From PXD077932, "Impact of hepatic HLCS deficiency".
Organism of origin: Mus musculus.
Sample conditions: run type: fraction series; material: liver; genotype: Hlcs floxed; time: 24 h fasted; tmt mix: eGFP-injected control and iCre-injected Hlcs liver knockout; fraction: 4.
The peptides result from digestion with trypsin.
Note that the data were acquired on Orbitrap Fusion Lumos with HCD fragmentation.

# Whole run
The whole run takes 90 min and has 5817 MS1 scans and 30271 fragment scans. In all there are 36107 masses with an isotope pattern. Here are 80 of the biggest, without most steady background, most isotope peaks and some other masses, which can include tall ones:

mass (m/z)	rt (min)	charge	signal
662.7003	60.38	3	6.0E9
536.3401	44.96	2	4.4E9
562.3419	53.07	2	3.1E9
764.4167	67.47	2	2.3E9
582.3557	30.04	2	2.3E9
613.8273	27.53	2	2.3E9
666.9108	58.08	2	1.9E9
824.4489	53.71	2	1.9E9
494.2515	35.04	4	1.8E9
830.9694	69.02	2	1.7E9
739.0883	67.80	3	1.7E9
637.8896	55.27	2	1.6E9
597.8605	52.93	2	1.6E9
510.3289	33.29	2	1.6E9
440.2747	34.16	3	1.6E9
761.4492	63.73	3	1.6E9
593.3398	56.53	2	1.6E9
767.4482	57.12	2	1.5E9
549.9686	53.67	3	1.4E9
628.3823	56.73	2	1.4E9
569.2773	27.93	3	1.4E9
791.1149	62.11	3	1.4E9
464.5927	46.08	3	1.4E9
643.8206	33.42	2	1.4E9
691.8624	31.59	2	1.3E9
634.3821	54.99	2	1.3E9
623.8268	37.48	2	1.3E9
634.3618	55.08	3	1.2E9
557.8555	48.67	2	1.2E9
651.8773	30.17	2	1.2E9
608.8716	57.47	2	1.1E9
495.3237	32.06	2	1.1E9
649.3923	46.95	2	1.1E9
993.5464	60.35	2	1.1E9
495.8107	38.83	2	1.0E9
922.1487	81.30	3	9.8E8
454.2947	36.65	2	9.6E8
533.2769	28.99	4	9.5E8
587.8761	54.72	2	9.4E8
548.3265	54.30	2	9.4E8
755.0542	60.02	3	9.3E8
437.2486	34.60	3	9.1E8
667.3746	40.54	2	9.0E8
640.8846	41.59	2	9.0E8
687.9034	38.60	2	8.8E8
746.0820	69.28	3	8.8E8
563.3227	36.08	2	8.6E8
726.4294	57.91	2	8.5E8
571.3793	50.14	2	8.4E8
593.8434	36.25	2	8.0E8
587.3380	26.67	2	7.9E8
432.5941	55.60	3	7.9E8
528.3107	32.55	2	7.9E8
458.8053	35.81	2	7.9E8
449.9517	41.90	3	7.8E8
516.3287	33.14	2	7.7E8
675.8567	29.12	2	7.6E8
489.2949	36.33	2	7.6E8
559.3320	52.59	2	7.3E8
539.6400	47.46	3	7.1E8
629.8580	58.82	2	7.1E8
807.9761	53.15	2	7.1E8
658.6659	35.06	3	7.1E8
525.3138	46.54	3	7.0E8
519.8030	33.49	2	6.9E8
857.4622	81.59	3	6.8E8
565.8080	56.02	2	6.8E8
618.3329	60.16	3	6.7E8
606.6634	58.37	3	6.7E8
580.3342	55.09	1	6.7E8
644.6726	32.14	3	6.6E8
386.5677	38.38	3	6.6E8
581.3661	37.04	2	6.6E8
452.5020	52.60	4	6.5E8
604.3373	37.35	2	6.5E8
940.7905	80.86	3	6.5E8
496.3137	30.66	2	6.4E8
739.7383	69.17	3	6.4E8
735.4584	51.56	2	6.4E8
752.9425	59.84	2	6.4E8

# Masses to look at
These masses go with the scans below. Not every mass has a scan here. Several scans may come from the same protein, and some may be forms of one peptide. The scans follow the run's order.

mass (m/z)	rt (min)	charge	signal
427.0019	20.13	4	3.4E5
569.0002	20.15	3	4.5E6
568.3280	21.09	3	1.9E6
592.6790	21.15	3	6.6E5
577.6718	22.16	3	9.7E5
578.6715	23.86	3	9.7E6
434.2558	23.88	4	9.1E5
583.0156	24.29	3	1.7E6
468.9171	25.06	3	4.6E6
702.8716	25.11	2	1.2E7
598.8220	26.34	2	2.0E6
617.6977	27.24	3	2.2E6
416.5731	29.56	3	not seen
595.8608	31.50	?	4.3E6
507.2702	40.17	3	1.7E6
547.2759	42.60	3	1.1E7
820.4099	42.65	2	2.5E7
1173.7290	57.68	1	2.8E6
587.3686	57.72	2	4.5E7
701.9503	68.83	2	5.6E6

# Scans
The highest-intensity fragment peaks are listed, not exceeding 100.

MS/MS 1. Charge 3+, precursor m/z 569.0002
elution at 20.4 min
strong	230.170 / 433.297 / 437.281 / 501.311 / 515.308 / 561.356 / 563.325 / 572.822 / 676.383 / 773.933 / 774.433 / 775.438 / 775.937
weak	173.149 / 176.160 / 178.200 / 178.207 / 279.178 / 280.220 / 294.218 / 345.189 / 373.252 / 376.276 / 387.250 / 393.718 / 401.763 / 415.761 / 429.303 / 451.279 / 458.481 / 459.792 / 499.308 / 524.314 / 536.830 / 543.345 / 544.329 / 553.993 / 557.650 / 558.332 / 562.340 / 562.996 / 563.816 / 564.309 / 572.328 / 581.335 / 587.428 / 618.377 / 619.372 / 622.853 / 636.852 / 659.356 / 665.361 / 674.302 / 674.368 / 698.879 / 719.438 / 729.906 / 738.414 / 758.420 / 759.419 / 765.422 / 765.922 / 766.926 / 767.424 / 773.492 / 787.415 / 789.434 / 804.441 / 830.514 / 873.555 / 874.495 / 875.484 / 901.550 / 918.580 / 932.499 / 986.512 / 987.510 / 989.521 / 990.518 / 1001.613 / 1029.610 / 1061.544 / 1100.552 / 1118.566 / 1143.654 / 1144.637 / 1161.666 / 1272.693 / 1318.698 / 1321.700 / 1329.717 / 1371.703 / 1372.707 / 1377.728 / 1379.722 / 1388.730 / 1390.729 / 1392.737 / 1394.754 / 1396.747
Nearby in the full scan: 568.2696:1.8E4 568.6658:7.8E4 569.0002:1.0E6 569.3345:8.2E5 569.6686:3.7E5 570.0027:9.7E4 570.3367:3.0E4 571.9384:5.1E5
Ions assigned: y1 +K(tmt) = 376.276, y2 +G = 433.297, y3 +Q = 561.356, y4 +N(deam) = 676.383, y5 +Q = 804.441, y6 +A = 875.484, y7 +G = 932.499, y8 +E = 1061.544, y9 +G = 1118.566, b1 +(tmt)-K(tmt) = 587.428, b1^2 = 294.218, b3 +GE = 773.492, b3^2 = 387.250, b4 +G = 830.514, b4^2 = 415.761, b5 +A = 901.550, b5^2 = 451.279, b6 +Q = 1029.610, b6^2 = 515.308, b7 +N(deam) = 1144.637, b7^2 = 572.822, b8 +Q = 1272.693, b8^2 = 636.852, b9 +G = 1329.717, b9^2 = 665.361, y3-H2O = 543.345, y3-NH3 = 544.329, y4-NH3 = 659.356, y5-NH3 = 787.415, y9-H2O = 1100.552, b7-H2O^2 = 563.816, b7-NH3^2 = 564.309, a5 = 873.555, a6 = 1001.613, p-H2O^3 = 562.996, p-NH3^3 = 563.325, tag ion = 230.170
Ranking:
- (tmt)-K(tmt)GEGAQN(deam)QGK(tmt)	confident, 99%
Protein: Ribosome-binding protein 1 (Rrbp1, Q99PL5)

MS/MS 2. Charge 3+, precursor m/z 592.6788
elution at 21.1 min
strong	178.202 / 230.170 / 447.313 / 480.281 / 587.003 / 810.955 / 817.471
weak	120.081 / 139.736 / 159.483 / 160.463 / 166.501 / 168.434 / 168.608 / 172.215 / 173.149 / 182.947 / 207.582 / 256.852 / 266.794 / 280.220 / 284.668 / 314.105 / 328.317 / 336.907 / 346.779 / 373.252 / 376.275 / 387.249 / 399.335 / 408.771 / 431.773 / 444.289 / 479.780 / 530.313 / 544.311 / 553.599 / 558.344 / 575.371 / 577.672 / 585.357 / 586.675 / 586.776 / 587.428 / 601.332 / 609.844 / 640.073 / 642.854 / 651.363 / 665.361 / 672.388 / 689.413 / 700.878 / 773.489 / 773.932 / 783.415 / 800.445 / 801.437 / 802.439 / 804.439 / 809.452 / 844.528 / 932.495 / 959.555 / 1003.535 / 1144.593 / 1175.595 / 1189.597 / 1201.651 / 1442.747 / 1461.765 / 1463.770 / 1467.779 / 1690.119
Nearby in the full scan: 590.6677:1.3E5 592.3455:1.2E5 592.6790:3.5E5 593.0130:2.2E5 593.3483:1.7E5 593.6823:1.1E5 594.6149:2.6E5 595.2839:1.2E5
Ions assigned: y1 +K(tmt) = 376.275, y2 +A = 447.313, y3 +Q = 575.371, y4 +N = 689.413, y5 +Q = 817.471, y6 +N(deam) = 932.495, y7 +A = 1003.535, y9 +GE = 1189.597, b1 +(tmt)-K(tmt) = 587.428, b3 +GE = 773.489, b3^2 = 387.249, b4 +A = 844.528, b5 +N(deam) = 959.555, b5^2 = 480.281, b6^2 +Q = 544.311, b7 +N = 1201.651, b7^2 = 601.332, b8^2 +Q = 665.361, b9^2 +A = 700.878, y3-NH3 = 558.344, y4-NH3 = 672.388, y5-NH3 = 800.445, p-H2O^3 = 586.675, p-NH3^3 = 587.003, tag ion = 230.170
Ranking:
- (tmt)-K(tmt)GEAN(deam)QNQAK(tmt)	confident, 99%
Protein: Ribosome-binding protein 1 (Rrbp1, Q99PL5)

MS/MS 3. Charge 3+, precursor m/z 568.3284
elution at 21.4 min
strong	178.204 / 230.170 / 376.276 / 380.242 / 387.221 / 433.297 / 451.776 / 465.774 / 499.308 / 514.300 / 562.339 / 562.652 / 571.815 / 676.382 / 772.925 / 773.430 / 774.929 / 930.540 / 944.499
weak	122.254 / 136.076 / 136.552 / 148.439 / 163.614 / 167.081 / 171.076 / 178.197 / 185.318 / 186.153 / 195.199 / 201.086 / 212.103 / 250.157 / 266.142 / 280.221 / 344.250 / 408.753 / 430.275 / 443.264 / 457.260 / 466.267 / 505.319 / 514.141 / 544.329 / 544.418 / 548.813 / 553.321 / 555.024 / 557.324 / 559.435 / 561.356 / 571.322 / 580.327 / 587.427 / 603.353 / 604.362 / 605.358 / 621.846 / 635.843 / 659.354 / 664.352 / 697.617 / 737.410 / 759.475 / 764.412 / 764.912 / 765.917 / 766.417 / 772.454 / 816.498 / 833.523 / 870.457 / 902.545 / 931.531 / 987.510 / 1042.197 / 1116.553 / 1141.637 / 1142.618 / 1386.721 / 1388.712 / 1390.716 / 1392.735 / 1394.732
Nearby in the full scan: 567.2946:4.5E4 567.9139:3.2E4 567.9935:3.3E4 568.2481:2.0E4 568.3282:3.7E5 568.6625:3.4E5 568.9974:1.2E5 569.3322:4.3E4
Ions assigned: y1 +K(tmt) = 376.276, y2 +G = 433.297, y3 +Q = 561.356, y4 +N(deam) = 676.382, y5 +P = 773.430, y5^2 = 387.221, y7 +GN = 944.499, y9 +GD = 1116.553, b1 +(tmt)-K(tmt) = 587.427, b3 +GD = 759.475, b3^2 = 380.242, b4 +G = 816.498, b4^2 = 408.753, b5 +N = 930.540, b5^2 = 465.774, b6^2 +P = 514.300, b7 +N(deam) = 1142.618, b7^2 = 571.815, b8^2 +Q = 635.843, b9^2 +G = 664.352, y3-NH3 = 544.329, y4-NH3 = 659.354, y6-NH3 = 870.457, b5-NH3^2 = 457.260, a1 = 559.435, a5 = 902.545, p-NH3^3 = 562.652, internal NP = 212.103, tag ion = 230.170
Ranking:
- (tmt)-K(tmt)GDGNPN(deam)QGK(tmt)	leaning, 80%
- (tmt)-K(tmt)GDGNPNQ(deam)GK(tmt)	doubtful, 20%
Protein: Ribosome-binding protein 1 (Rrbp1, Q99PL5)

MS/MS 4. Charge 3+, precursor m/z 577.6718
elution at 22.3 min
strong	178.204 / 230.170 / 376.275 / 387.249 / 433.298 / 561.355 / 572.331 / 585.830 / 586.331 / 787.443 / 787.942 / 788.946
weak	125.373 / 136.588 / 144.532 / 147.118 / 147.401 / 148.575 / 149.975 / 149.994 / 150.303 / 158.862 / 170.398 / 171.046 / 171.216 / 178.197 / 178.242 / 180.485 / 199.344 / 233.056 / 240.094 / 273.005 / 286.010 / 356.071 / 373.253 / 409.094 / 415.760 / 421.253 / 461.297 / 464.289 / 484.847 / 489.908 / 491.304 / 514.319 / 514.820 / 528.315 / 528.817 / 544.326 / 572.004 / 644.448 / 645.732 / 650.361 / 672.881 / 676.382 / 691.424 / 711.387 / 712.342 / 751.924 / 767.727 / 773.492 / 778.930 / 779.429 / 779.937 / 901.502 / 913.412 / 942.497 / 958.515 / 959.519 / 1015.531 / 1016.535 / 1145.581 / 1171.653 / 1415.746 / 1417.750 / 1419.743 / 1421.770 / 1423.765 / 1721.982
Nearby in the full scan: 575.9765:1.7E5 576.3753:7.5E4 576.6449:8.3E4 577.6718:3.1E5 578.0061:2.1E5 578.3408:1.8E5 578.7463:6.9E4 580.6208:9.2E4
Ions assigned: y1 +K(tmt) = 376.275, y2 +G = 433.298, y3 +Q = 561.355, y4 +N(deam) = 676.382, y7 +GPQ = 958.515, b2 +(tmt)-K(tmt)G = 644.448, b3 +E = 773.492, b3^2 = 387.249, b4^2 +G = 415.760, b5^2 +P = 464.289, b6^2 +Q = 528.315, b7^2 +N(deam) = 585.830, y3-NH3 = 544.326, tag ion = 230.170, b6^2 isotope = 528.817
Ranking:
- (tmt)-K(tmt)GEGPQN(deam)QGK(tmt)	confident, 99%
Protein: Ribosome-binding protein 1 (Rrbp1, Q99PL5)

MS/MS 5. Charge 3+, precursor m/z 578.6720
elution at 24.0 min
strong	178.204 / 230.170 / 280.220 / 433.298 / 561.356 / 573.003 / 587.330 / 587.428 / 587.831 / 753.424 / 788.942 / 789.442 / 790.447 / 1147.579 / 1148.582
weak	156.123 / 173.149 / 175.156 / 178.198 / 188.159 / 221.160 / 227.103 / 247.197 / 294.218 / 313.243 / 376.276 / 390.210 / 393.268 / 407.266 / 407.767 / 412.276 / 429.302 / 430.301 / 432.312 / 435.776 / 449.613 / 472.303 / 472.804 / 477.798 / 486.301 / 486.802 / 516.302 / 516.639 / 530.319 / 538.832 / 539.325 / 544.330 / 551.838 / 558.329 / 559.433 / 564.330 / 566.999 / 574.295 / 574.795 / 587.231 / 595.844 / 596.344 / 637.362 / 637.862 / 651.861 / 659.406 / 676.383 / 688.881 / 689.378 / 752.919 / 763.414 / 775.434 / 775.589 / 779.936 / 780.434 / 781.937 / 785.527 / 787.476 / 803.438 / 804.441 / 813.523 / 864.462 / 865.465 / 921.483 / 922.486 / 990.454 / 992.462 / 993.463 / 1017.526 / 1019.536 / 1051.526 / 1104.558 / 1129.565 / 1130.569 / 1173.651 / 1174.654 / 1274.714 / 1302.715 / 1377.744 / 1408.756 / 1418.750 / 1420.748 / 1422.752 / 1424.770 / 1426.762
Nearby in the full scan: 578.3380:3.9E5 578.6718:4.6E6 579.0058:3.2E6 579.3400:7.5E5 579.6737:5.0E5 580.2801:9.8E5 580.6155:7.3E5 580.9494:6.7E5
Ions assigned: y1 +K(tmt) = 376.276, y2 +G = 433.298, y3 +Q = 561.356, y4 +N(deam) = 676.383, y5 +S = 763.414, y6 +T = 864.462, y7 +G = 921.483, y9 +PE = 1147.579, y9^2 = 574.295, b1 +(tmt)-K(tmt) = 587.428, b1^2 = 294.218, b3 +PE = 813.523, b3^2 = 407.266, b4^2 +G = 435.776, b5^2 +T = 486.301, b7 +SN(deam) = 1173.651, b7^2 = 587.330, y3-NH3 = 544.330, y9-H2O = 1129.565, a1 = 559.433, a3 = 785.527, internal PEGTSN(deam) = 587.231, tag ion = 230.170
Ranking:
- (tmt)-K(tmt)PEGTSN(deam)QGK(tmt)	confident, 99%
Protein: Ribosome-binding protein 1 (Rrbp1, Q99PL5)

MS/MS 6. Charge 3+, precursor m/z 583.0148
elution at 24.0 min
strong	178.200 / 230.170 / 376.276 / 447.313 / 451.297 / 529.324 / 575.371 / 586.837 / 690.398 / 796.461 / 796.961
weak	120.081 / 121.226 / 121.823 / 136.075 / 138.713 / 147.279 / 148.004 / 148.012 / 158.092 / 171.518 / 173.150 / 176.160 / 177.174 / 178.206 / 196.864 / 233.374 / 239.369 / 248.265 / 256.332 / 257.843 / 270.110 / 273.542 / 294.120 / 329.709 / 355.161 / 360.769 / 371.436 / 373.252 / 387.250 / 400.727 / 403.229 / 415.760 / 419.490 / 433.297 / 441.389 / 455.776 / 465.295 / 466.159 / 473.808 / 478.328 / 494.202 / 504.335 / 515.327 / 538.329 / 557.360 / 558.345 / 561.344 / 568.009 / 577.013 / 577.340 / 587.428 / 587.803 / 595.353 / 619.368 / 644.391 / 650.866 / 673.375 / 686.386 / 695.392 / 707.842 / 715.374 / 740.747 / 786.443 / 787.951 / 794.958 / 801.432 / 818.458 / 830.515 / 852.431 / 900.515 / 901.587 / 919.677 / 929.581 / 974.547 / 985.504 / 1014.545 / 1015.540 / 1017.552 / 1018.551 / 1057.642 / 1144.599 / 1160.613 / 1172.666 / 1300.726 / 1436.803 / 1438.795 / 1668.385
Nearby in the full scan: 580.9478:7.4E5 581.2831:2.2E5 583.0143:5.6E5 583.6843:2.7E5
Ions assigned: y1 +K(tmt) = 376.276, y2 +A = 447.313, y3 +Q = 575.371, y4 +N(deam) = 690.398, y5 +Q = 818.458, y7 +GV = 974.547, y9 +GE = 1160.613, b1 +(tmt)-K(tmt) = 587.428, b3^2 +GE = 387.250, b4 +G = 830.515, b4^2 = 415.760, b5 +V = 929.581, b5^2 = 465.295, b6 +Q = 1057.642, b6^2 = 529.324, b7 +N(deam) = 1172.666, b7^2 = 586.837, b8 +Q = 1300.726, b8^2 = 650.866, b9^2 +A = 686.386, y3-H2O = 557.360, y3-NH3 = 558.345, y4-NH3 = 673.375, y5-NH3 = 801.432, a5 = 901.587, p-H2O^3 = 577.013, p-NH3^3 = 577.340, tag ion = 230.170
Ranking:
- (tmt)-K(tmt)GEGVQN(deam)QAK(tmt)	confident, 99%
Protein: Ribosome-binding protein 1 (Rrbp1, Q99PL5)

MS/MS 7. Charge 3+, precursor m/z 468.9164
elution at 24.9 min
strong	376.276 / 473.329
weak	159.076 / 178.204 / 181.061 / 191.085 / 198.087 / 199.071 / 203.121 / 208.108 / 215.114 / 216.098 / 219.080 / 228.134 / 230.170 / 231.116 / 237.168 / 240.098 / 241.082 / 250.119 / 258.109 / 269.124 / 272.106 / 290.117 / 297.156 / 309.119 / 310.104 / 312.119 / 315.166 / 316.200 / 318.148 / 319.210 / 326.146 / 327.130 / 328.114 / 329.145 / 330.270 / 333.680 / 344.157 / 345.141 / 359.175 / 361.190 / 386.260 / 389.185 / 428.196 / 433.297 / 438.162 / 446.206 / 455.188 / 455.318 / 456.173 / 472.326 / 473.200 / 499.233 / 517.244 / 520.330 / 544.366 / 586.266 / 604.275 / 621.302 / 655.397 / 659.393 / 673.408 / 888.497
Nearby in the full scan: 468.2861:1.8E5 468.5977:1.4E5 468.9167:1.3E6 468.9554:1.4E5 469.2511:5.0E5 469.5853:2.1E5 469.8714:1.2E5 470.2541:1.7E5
Ions assigned: y1 +K(tmt) = 376.276, y2 +P = 473.329, y2^2 = 237.168, y3 +A = 544.366, y4 +E = 673.408, y6 +SQ = 888.497, b2 +AS = 159.076, b3 +M = 290.117, b4 +V = 389.185, b5 +Q = 517.244, b6 +S = 604.275, y2-H2O = 455.318, y4-H2O = 655.397, b3-H2O = 272.106, b5-H2O = 499.233, b6-H2O = 586.266, a4 = 361.190, internal SM-CO = 191.085, internal QS-H2O = 198.087, internal MV-CO = 203.121, internal QS = 216.098, internal SM = 219.080, internal VQ = 228.134, internal MV = 231.116, internal QE-H2O = 240.098, internal QE = 258.109, internal VQS-H2O = 297.156, internal VQS = 315.166, internal SMV = 318.148, internal QSQ-H2O = 326.146, internal SQE-H2O = 327.130, internal QEA = 329.145, internal QSQ = 344.157, internal SQE = 345.141, internal MVQ = 359.175, internal SMVQ = 446.206, internal QSQE = 473.200, tag ion = 230.170
Ranking:
- ASMVQSQEAPK(tmt)	confident, 99%
Protein: Ribosome-binding protein 1 (Rrbp1, Q99PL5)

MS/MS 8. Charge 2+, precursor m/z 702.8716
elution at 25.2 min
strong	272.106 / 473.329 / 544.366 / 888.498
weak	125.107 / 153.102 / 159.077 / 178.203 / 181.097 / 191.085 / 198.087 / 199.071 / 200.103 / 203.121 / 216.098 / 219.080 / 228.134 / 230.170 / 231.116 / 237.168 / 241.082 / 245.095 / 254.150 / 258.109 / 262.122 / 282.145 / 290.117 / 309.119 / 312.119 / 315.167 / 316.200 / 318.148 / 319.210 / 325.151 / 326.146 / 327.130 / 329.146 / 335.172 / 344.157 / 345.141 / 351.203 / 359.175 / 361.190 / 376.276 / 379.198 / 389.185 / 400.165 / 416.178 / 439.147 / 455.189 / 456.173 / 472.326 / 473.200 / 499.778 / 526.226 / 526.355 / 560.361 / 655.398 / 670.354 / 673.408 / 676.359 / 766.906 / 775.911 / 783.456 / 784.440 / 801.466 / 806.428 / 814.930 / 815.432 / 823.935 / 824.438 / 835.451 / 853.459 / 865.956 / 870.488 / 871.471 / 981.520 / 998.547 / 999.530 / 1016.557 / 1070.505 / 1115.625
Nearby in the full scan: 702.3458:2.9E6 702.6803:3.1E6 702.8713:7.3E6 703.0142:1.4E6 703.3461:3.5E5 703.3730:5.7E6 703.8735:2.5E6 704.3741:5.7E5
The same neutral mass as scan 7, at another charge and at about the same time. Recurring here: that scan's b2, b3, b4, y1, y2, y3, y4 and y6.
Ions assigned: y1 +K(tmt) = 376.276, y2 +P = 473.329, y3 +A = 544.366, y4 +E = 673.408, y5 +Q = 801.466, y6 +S = 888.498, y7 +Q = 1016.557, y8 +V = 1115.625, b2 +AS = 159.077, b3 +M = 290.117, b4 +V = 389.185, y3-H2O = 526.355, y4-H2O = 655.398, y5-H2O = 783.456, y5-NH3 = 784.440, y6-H2O = 870.488, y6-NH3 = 871.471, y7-H2O = 998.547, y7-NH3 = 999.530, y7-H2O^2 = 499.778, b3-H2O = 272.106, a3 = 262.122, a4 = 361.190, internal SM-CO = 191.085, internal QS-H2O = 198.087, internal MV-CO = 203.121, internal QS = 216.098, internal SM = 219.080, internal VQ = 228.134, internal MV = 231.116, internal QE = 258.109, internal VQS = 315.167, internal SMV = 318.148, internal QSQ-H2O = 326.146, internal SQE-H2O = 327.130, internal QEA = 329.146, internal QSQ = 344.157, internal SQE = 345.141, internal MVQ = 359.175, internal SQEA = 416.178, internal QSQE = 473.200, tag ion = 230.170
Ranking:
- ASMVQSQEAPK(tmt)	confident, 99%
Protein: Ribosome-binding protein 1 (Rrbp1, Q99PL5)

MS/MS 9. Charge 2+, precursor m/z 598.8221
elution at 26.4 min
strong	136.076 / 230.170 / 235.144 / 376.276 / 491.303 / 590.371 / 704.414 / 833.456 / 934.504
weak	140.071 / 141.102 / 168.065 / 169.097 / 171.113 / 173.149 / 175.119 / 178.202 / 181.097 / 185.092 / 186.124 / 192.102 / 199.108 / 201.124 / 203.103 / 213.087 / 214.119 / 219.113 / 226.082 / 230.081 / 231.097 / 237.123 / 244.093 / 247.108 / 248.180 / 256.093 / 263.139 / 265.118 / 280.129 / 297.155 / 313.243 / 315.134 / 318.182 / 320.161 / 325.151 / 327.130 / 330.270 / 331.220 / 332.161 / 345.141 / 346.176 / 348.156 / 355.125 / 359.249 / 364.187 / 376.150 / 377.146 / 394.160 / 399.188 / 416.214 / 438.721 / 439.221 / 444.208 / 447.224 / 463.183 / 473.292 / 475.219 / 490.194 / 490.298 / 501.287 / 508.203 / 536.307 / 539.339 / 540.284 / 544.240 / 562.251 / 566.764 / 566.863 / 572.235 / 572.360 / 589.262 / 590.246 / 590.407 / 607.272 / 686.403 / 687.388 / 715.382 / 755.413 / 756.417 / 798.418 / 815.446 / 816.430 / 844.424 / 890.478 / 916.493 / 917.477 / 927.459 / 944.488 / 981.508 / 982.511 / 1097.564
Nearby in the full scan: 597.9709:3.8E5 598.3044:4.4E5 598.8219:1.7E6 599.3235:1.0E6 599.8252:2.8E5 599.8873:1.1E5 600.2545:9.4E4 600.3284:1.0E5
Ions assigned: y1 +K(tmt) = 376.276, y2 +D = 491.303, y3 +V = 590.371, y4 +N = 704.414, y5 +E = 833.456, y6 +T = 934.504, y7 +Y = 1097.564, b2 +VY = 263.139, b3 +T = 364.187, b5 +EN = 607.272, y1-NH3 = 359.249, y2-H2O = 473.292, y3-H2O = 572.360, y4-H2O = 686.403, y4-NH3 = 687.388, y5-H2O = 815.446, y5-NH3 = 816.430, y6-H2O = 916.493, y6-NH3 = 917.477, y7-H2O^2 = 540.284, b3-H2O = 346.176, b4-H2O = 475.219, b5-H2O = 589.262, b5-NH3 = 590.246, a2 = 235.144, internal NV-CO = 186.124, internal TE-CO = 203.103, internal TE-H2O = 213.087, internal NV = 214.119, internal EN-H2O = 226.082, internal TE = 231.097, internal YT-CO = 237.123, internal EN = 244.093, internal YT-H2O = 247.108, internal YT = 265.118, internal TEN-H2O = 327.130, internal TEN = 345.141, internal YTE-H2O = 376.150, internal YTE = 394.160, internal TENV = 444.208, internal YTEN = 508.203, immonium Y = 136.076, tag ion = 230.170
Ranking:
- VYTENVDK(tmt)	confident, 99%
Protein: Extended synaptotagmin-2 (Esyt2, Q3TZZ7)

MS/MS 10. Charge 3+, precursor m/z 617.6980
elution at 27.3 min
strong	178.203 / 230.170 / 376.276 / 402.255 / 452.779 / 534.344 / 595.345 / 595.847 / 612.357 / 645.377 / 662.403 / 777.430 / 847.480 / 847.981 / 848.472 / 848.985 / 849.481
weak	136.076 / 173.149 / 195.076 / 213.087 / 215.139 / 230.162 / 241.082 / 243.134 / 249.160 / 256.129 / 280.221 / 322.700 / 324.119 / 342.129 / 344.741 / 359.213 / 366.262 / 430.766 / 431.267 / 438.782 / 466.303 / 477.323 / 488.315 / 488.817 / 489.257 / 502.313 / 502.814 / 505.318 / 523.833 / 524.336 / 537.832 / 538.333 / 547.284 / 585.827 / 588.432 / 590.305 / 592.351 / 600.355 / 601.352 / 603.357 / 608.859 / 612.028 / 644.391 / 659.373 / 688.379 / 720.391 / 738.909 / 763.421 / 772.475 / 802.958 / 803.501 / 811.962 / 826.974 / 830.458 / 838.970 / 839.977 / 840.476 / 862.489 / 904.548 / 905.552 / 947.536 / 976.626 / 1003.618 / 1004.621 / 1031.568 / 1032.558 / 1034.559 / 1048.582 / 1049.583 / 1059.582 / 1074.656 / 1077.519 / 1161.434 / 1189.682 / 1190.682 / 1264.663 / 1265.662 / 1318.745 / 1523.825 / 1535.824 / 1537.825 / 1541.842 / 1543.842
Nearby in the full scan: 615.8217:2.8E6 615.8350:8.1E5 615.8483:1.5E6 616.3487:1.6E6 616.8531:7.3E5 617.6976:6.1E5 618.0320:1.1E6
Ions assigned: y1 +K(tmt) = 376.276, y2 +T = 477.323, y3 +G = 534.344, y4 +Q = 662.403, y5 +N(deam) = 777.430, y6 +A = 848.472, y7 +V = 947.536, y8 +T = 1048.582, y10 +TD = 1264.663, b2^2 +(tmt)-K(tmt)T = 344.741, b3 +D = 803.501, b3^2 = 402.255, b4 +T = 904.548, b4^2 = 452.779, b5 +V = 1003.618, b5^2 = 502.313, b6 +A = 1074.656, b6^2 = 537.832, b7 +N(deam) = 1189.682, b7^2 = 595.345, b8^2 +Q = 659.373, y2-H2O^2 = 230.162, y4-H2O = 644.391, y4-NH3 = 645.377, y4-H2O^2 = 322.700, y6-H2O = 830.458, p-NH3^3 = 612.028, tag ion = 230.170, b7^2 isotope = 595.847, p-NH3^3 isotope = 612.357
Ranking:
- (tmt)-K(tmt)TDTVAN(deam)QGTK(tmt)	confident, 99%
Protein: Ribosome-binding protein 1 (Rrbp1, Q99PL5)

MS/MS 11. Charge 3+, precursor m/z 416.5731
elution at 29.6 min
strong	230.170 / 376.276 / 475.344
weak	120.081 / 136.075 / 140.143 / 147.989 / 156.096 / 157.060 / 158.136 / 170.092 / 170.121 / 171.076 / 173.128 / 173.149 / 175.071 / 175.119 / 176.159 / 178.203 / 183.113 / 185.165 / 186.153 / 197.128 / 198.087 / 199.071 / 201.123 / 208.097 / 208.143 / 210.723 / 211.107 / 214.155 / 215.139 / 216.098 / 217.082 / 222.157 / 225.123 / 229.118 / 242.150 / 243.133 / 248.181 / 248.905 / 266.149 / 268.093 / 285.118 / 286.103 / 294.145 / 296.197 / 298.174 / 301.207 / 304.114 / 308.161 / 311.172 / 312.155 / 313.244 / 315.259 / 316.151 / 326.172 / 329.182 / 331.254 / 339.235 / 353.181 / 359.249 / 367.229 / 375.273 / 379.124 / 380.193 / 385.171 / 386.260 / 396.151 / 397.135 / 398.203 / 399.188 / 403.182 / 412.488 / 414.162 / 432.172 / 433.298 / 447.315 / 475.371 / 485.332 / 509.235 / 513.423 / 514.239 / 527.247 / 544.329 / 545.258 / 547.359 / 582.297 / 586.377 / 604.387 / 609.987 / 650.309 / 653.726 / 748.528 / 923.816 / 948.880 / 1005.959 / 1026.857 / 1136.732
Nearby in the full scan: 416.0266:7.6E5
Ions assigned: y1 +K(tmt) = 376.276, y2 +V = 475.344, y3 +E = 604.387, b2 +LQ = 242.150, b3 +S = 329.182, b5 +SE = 545.258, y1-NH3 = 359.249, y3-H2O = 586.377, b2-NH3 = 225.123, b3-H2O = 311.172, b3-NH3 = 312.155, b4-H2O = 398.203, b4-NH3 = 399.188, b5-H2O = 527.247, a2 = 214.155, internal SS-H2O = 157.060, internal SS = 175.071, internal QS-H2O = 198.087, internal SE-H2O = 199.071, internal EV-CO = 201.123, internal EV-H2O = 211.107, internal QS = 216.098, internal SE = 217.082, internal EV = 229.118, internal SSE-H2O = 286.103, internal SSE = 304.114, internal SEV = 316.151, internal SSEV = 403.182, internal QSSE = 432.172, tag ion = 230.170
Ranking:
- LQSSEVEVK(tmt)	confident, 99%
Protein: Ribosome-binding protein 1 (Rrbp1, Q99PL5)

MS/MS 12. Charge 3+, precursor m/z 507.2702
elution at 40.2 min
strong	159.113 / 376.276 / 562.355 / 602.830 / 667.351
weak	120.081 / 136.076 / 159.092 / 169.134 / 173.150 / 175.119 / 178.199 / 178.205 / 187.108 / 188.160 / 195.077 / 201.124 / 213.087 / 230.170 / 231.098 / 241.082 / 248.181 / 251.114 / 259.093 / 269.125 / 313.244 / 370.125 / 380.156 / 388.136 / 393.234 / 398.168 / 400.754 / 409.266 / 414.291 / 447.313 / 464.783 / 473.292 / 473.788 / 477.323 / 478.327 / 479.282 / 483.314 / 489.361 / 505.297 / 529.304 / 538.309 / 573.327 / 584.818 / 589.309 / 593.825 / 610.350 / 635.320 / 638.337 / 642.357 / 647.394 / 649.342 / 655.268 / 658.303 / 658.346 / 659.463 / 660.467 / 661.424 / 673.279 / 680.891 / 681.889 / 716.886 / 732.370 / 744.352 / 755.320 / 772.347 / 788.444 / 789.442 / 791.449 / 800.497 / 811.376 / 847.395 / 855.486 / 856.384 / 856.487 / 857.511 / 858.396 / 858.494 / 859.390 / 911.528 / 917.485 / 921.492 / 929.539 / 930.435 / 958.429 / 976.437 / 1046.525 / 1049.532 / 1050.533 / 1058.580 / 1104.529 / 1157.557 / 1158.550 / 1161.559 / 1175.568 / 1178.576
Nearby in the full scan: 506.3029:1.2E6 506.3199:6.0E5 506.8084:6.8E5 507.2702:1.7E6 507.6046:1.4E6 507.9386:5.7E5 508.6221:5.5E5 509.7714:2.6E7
Ions assigned: y1 +K(tmt) = 376.276, y2 +W = 562.355, y3 +V = 661.424, y4^2 +R = 409.266, y5^2 +E = 473.788, y6^2 +E = 538.309, y7^2 +E = 602.830, y8^2 +E = 667.351, y9^2 +V = 716.886, b2 +SV = 187.108, y4-NH3 = 800.497, y4-NH3^2 = 400.754, y5-NH3 = 929.539, y5-H2O^2 = 464.783, y6-NH3 = 1058.580, y6-H2O^2 = 529.304, y7-H2O^2 = 593.825, y8-H2O^2 = 658.346, a2 = 159.113, internal EE-CO = 231.098, internal EE-H2O = 241.082, internal EE = 259.093, internal EEE-H2O = 370.125, internal EEE = 388.136, immonium W = 159.092, tag ion = 230.170
Ranking:
- SVEEEERVWK(tmt)	confident, 99%
Protein: Ribosome-binding protein 1 (Rrbp1, Q99PL5)

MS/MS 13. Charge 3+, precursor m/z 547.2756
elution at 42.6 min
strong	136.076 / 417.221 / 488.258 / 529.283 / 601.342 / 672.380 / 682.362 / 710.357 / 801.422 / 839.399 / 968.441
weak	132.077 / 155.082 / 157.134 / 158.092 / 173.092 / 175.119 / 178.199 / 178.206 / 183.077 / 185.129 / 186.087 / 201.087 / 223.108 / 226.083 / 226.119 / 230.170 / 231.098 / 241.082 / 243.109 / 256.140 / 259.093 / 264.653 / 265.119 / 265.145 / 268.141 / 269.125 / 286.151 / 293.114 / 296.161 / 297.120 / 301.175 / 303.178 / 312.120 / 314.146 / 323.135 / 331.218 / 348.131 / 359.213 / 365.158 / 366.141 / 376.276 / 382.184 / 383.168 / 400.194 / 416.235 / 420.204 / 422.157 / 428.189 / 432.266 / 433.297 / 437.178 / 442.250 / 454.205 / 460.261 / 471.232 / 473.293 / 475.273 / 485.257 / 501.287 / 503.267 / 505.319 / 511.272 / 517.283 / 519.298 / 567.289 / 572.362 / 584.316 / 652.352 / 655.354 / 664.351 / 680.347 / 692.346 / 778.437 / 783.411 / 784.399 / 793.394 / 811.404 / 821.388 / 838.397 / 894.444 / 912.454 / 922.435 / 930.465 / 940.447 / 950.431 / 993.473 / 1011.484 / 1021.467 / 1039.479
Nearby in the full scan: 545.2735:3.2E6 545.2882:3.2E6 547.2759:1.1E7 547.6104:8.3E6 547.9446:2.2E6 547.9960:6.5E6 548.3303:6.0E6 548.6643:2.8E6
Ions assigned: y1 +R = 175.119, y2 +Q = 303.178, y3 +N = 417.221, y4 +A = 488.258, y5 +L = 601.342, y5^2 = 301.175, y6 +A = 672.380, y7 +E = 801.422, y8 +E = 930.465, b1 +(tmt)-E = 359.213, b2 +T = 460.261, b4 +SY = 710.357, b5 +E = 839.399, b6 +E = 968.441, b7 +A = 1039.479, y1-NH3 = 158.092, y2-NH3 = 286.151, y3-NH3 = 400.194, y4-NH3 = 471.232, y5-NH3 = 584.316, y6-NH3 = 655.354, y7-H2O = 783.411, y7-NH3 = 784.399, y8-H2O = 912.454, b2-H2O = 442.250, b3-H2O = 529.283, b4-H2O = 692.346, b5-H2O = 821.388, b6-H2O = 950.431, b7-H2O = 1021.467, a1 = 331.218, a2 = 432.266, a3 = 519.298, a4 = 682.362, a5 = 811.404, a6 = 940.447, a7 = 1011.484, internal AL-CO = 157.134, internal EA-CO = 173.092, internal EA-H2O = 183.077, internal AL = 185.129, internal AN = 186.087, internal EA = 201.087, internal EE-CO = 231.098, internal EE-H2O = 241.082, internal NQ = 243.109, internal EE = 259.093, internal YE-CO = 265.119, internal YE = 293.114, internal ANQ = 314.146, internal YEE = 422.157, immonium Y = 136.076, tag ion = 230.170
Ranking:
- (tmt)-ETSYEEALANQR	confident, 99%
Protein: Ribosome-binding protein 1 (Rrbp1, Q99PL5)

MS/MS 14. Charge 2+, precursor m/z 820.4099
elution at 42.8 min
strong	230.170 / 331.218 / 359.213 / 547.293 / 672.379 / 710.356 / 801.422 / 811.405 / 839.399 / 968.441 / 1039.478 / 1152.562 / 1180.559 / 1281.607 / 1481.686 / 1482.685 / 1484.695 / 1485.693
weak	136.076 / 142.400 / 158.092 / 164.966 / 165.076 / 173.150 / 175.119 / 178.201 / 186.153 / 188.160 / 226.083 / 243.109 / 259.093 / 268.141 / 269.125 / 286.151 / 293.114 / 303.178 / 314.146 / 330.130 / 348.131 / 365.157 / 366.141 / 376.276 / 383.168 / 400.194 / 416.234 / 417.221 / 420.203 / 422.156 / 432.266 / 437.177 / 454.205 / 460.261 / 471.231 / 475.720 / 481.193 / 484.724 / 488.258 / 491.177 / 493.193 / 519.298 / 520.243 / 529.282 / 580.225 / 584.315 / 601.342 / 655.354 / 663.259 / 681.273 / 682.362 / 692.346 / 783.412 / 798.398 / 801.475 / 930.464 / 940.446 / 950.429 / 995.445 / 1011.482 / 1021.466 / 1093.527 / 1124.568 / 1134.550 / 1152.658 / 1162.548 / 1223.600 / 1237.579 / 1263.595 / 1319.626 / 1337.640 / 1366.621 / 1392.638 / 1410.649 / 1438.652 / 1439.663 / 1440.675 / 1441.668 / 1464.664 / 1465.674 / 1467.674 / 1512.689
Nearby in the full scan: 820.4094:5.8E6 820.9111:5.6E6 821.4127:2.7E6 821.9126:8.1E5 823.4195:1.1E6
The same neutral mass as scan 13, at another charge and at about the same time. Shared peaks include scan 13's y1, y2, y3, y4, y5, y6, y7 and y8.
Ions assigned: y1 +R = 175.119, y2 +Q = 303.178, y3 +N = 417.221, y4 +A = 488.258, y5 +L = 601.342, y6 +A = 672.379, y7 +E = 801.422, y8 +E = 930.464, y9 +Y = 1093.527, y10 +S = 1180.559, y11 +T = 1281.607, b1 +(tmt)-E = 359.213, b2 +T = 460.261, b3 +S = 547.293, b4 +Y = 710.356, b5 +E = 839.399, b6 +E = 968.441, b7 +A = 1039.478, b8 +L = 1152.562, b9 +A = 1223.600, b10 +N = 1337.640, y1-NH3 = 158.092, y2-NH3 = 286.151, y3-NH3 = 400.194, y4-NH3 = 471.231, y5-NH3 = 584.315, y6-NH3 = 655.354, y7-H2O = 783.412, y10-H2O = 1162.548, y11-H2O = 1263.595, b3-H2O = 529.282, b4-H2O = 692.346, b6-H2O = 950.429, b7-H2O = 1021.466, b8-H2O = 1134.550, b10-H2O = 1319.626, a1 = 331.218, a2 = 432.266, a3 = 519.298, a4 = 682.362, a6 = 940.446, a7 = 1011.482, a8 = 1124.568, p-H2O^2 = 811.405, internal NQ = 243.109, internal EE = 259.093, internal YE = 293.114, internal ANQ = 314.146, internal EEA = 330.130, internal YEE = 422.156, internal TSYE = 481.193, internal YEEA = 493.193, immonium Y = 136.076, tag ion = 230.170
Ranking:
- (tmt)-ETSYEEALANQR	confident, 99%
Protein: Ribosome-binding protein 1 (Rrbp1, Q99PL5)

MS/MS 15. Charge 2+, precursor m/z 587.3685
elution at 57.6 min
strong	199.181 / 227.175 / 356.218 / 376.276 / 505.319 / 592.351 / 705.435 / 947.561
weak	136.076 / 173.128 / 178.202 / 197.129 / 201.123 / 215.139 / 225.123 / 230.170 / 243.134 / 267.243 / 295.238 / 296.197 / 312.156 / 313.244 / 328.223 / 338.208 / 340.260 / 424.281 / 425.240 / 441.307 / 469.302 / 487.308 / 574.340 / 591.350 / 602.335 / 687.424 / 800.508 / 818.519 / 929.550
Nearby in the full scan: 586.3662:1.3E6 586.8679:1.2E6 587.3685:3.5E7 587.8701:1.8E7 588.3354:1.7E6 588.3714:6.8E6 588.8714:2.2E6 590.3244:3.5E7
Ions assigned: y1 +K(tmt) = 376.276, y2 +E = 505.319, y3 +S = 592.351, y4 +L = 705.435, y5 +I = 818.519, y6 +E = 947.561, b2 +LI = 227.175, b3 +E = 356.218, b4 +I = 469.302, y2-H2O = 487.308, y3-H2O = 574.340, y4-H2O = 687.424, y5-H2O = 800.508, y6-H2O = 929.550, b3-H2O = 338.208, a2 = 199.181, a3 = 328.223, a4 = 441.307, internal LS-CO = 173.128, internal LS = 201.123, internal IE-CO = 215.139, internal IE-H2O = 225.123, internal IE = 243.134, tag ion = 230.170
Ranking:
- LIEILSEK(tmt)	confident, 99%
Protein: Ribosome-binding protein 1 (Rrbp1, Q99PL5)

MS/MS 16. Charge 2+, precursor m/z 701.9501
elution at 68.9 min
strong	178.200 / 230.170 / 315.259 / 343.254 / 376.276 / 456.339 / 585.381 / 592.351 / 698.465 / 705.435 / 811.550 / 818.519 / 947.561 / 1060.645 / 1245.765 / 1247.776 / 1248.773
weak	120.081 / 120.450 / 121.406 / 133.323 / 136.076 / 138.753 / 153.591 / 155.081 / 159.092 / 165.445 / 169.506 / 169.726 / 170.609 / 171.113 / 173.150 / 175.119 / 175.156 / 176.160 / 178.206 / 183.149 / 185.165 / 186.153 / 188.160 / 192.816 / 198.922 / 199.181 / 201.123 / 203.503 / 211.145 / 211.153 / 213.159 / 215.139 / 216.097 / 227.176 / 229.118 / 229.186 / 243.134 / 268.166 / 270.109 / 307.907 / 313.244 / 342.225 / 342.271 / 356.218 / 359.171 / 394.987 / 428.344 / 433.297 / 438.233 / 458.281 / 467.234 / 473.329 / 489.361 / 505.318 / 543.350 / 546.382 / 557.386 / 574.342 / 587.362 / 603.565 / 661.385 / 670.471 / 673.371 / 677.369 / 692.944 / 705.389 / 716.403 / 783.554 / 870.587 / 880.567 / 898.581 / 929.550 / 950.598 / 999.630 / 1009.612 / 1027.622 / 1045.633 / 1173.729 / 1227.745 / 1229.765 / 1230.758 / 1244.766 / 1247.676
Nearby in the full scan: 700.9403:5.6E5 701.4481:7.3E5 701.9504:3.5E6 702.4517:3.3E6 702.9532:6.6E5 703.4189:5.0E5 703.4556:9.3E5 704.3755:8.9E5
Relative to scan 15, the neutral mass is about 229.16 Da heavier. Recurring here: that scan's y1, y2, y3, y4, y5 and y6. Moved by the same mass: scan 15's b2 to 456.339, b3 to 585.381, b4 to 698.465.
Ions assigned: y1 +K(tmt) = 376.276, y2 +E = 505.318, y3 +S = 592.351, y4 +L = 705.435, y5 +I = 818.519, y6 +E = 947.561, y7 +I = 1060.645, b1 +(tmt)-L = 343.254, b2 +I = 456.339, b3 +E = 585.381, b4 +I = 698.465, b5 +L = 811.550, b6 +S = 898.581, b7 +E = 1027.622, y3-H2O = 574.342, y6-H2O = 929.550, b6-H2O = 880.567, b7-H2O = 1009.612, a1 = 315.259, a2 = 428.344, a3 = 557.386, a4 = 670.471, a5 = 783.554, a6 = 870.587, a7 = 999.630, p-H2O^2 = 692.944, internal IL-CO = 199.181, internal LS = 201.123, internal IE-CO = 215.139, internal IL = 227.176, internal IE = 243.134, internal IEI = 356.218, tag ion = 230.170
Ranking:
- (tmt)-LIEILSEK(tmt)	confident, 99%
Protein: Ribosome-binding protein 1 (Rrbp1, Q99PL5)

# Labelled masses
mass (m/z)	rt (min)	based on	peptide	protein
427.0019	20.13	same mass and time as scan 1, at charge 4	(tmt)-K(tmt)GEGAQN(deam)QGK(tmt)	Rrbp1
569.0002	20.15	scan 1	(tmt)-K(tmt)GEGAQN(deam)QGK(tmt)	Rrbp1
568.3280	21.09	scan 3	(tmt)-K(tmt)GDGNPN(deam)QGK(tmt) (site uncertain)	Rrbp1
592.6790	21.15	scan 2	(tmt)-K(tmt)GEAN(deam)QNQAK(tmt)	Rrbp1
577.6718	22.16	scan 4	(tmt)-K(tmt)GEGPQN(deam)QGK(tmt)	Rrbp1
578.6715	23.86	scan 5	(tmt)-K(tmt)PEGTSN(deam)QGK(tmt)	Rrbp1
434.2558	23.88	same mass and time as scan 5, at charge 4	(tmt)-K(tmt)PEGTSN(deam)QGK(tmt)	Rrbp1
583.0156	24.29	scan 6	(tmt)-K(tmt)GEGVQN(deam)QAK(tmt)	Rrbp1
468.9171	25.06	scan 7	ASMVQSQEAPK(tmt)	Rrbp1
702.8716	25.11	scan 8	ASMVQSQEAPK(tmt)	Rrbp1
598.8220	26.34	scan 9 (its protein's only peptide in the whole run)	VYTENVDK(tmt)	Esyt2 (rests on one peptide)
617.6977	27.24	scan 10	(tmt)-K(tmt)TDTVAN(deam)QGTK(tmt)	Rrbp1
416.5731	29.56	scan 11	LQSSEVEVK(tmt)	Rrbp1
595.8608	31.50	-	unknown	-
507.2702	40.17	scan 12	SVEEEERVWK(tmt)	Rrbp1
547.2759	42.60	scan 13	(tmt)-ETSYEEALANQR	Rrbp1
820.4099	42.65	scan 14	(tmt)-ETSYEEALANQR	Rrbp1
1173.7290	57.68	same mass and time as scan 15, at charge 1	LIEILSEK(tmt)	Rrbp1
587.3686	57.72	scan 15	LIEILSEK(tmt)	Rrbp1
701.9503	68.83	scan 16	(tmt)-LIEILSEK(tmt)	Rrbp1

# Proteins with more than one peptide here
- Scans 1, 2, 3, 4, 5, 6, 7, 8, 10, 11, 12, 13, 14, 15 and 16: 12 peptides of Ribosome-binding protein 1 (Rrbp1, Q99PL5). These scans cover residues 35-46, 210-219, 370-379, 391-400, 411-420, 441-450, 722-731, 742-752, 813-823, 873-880, 1125-1133 and 1347-1356 of its 1605 residues.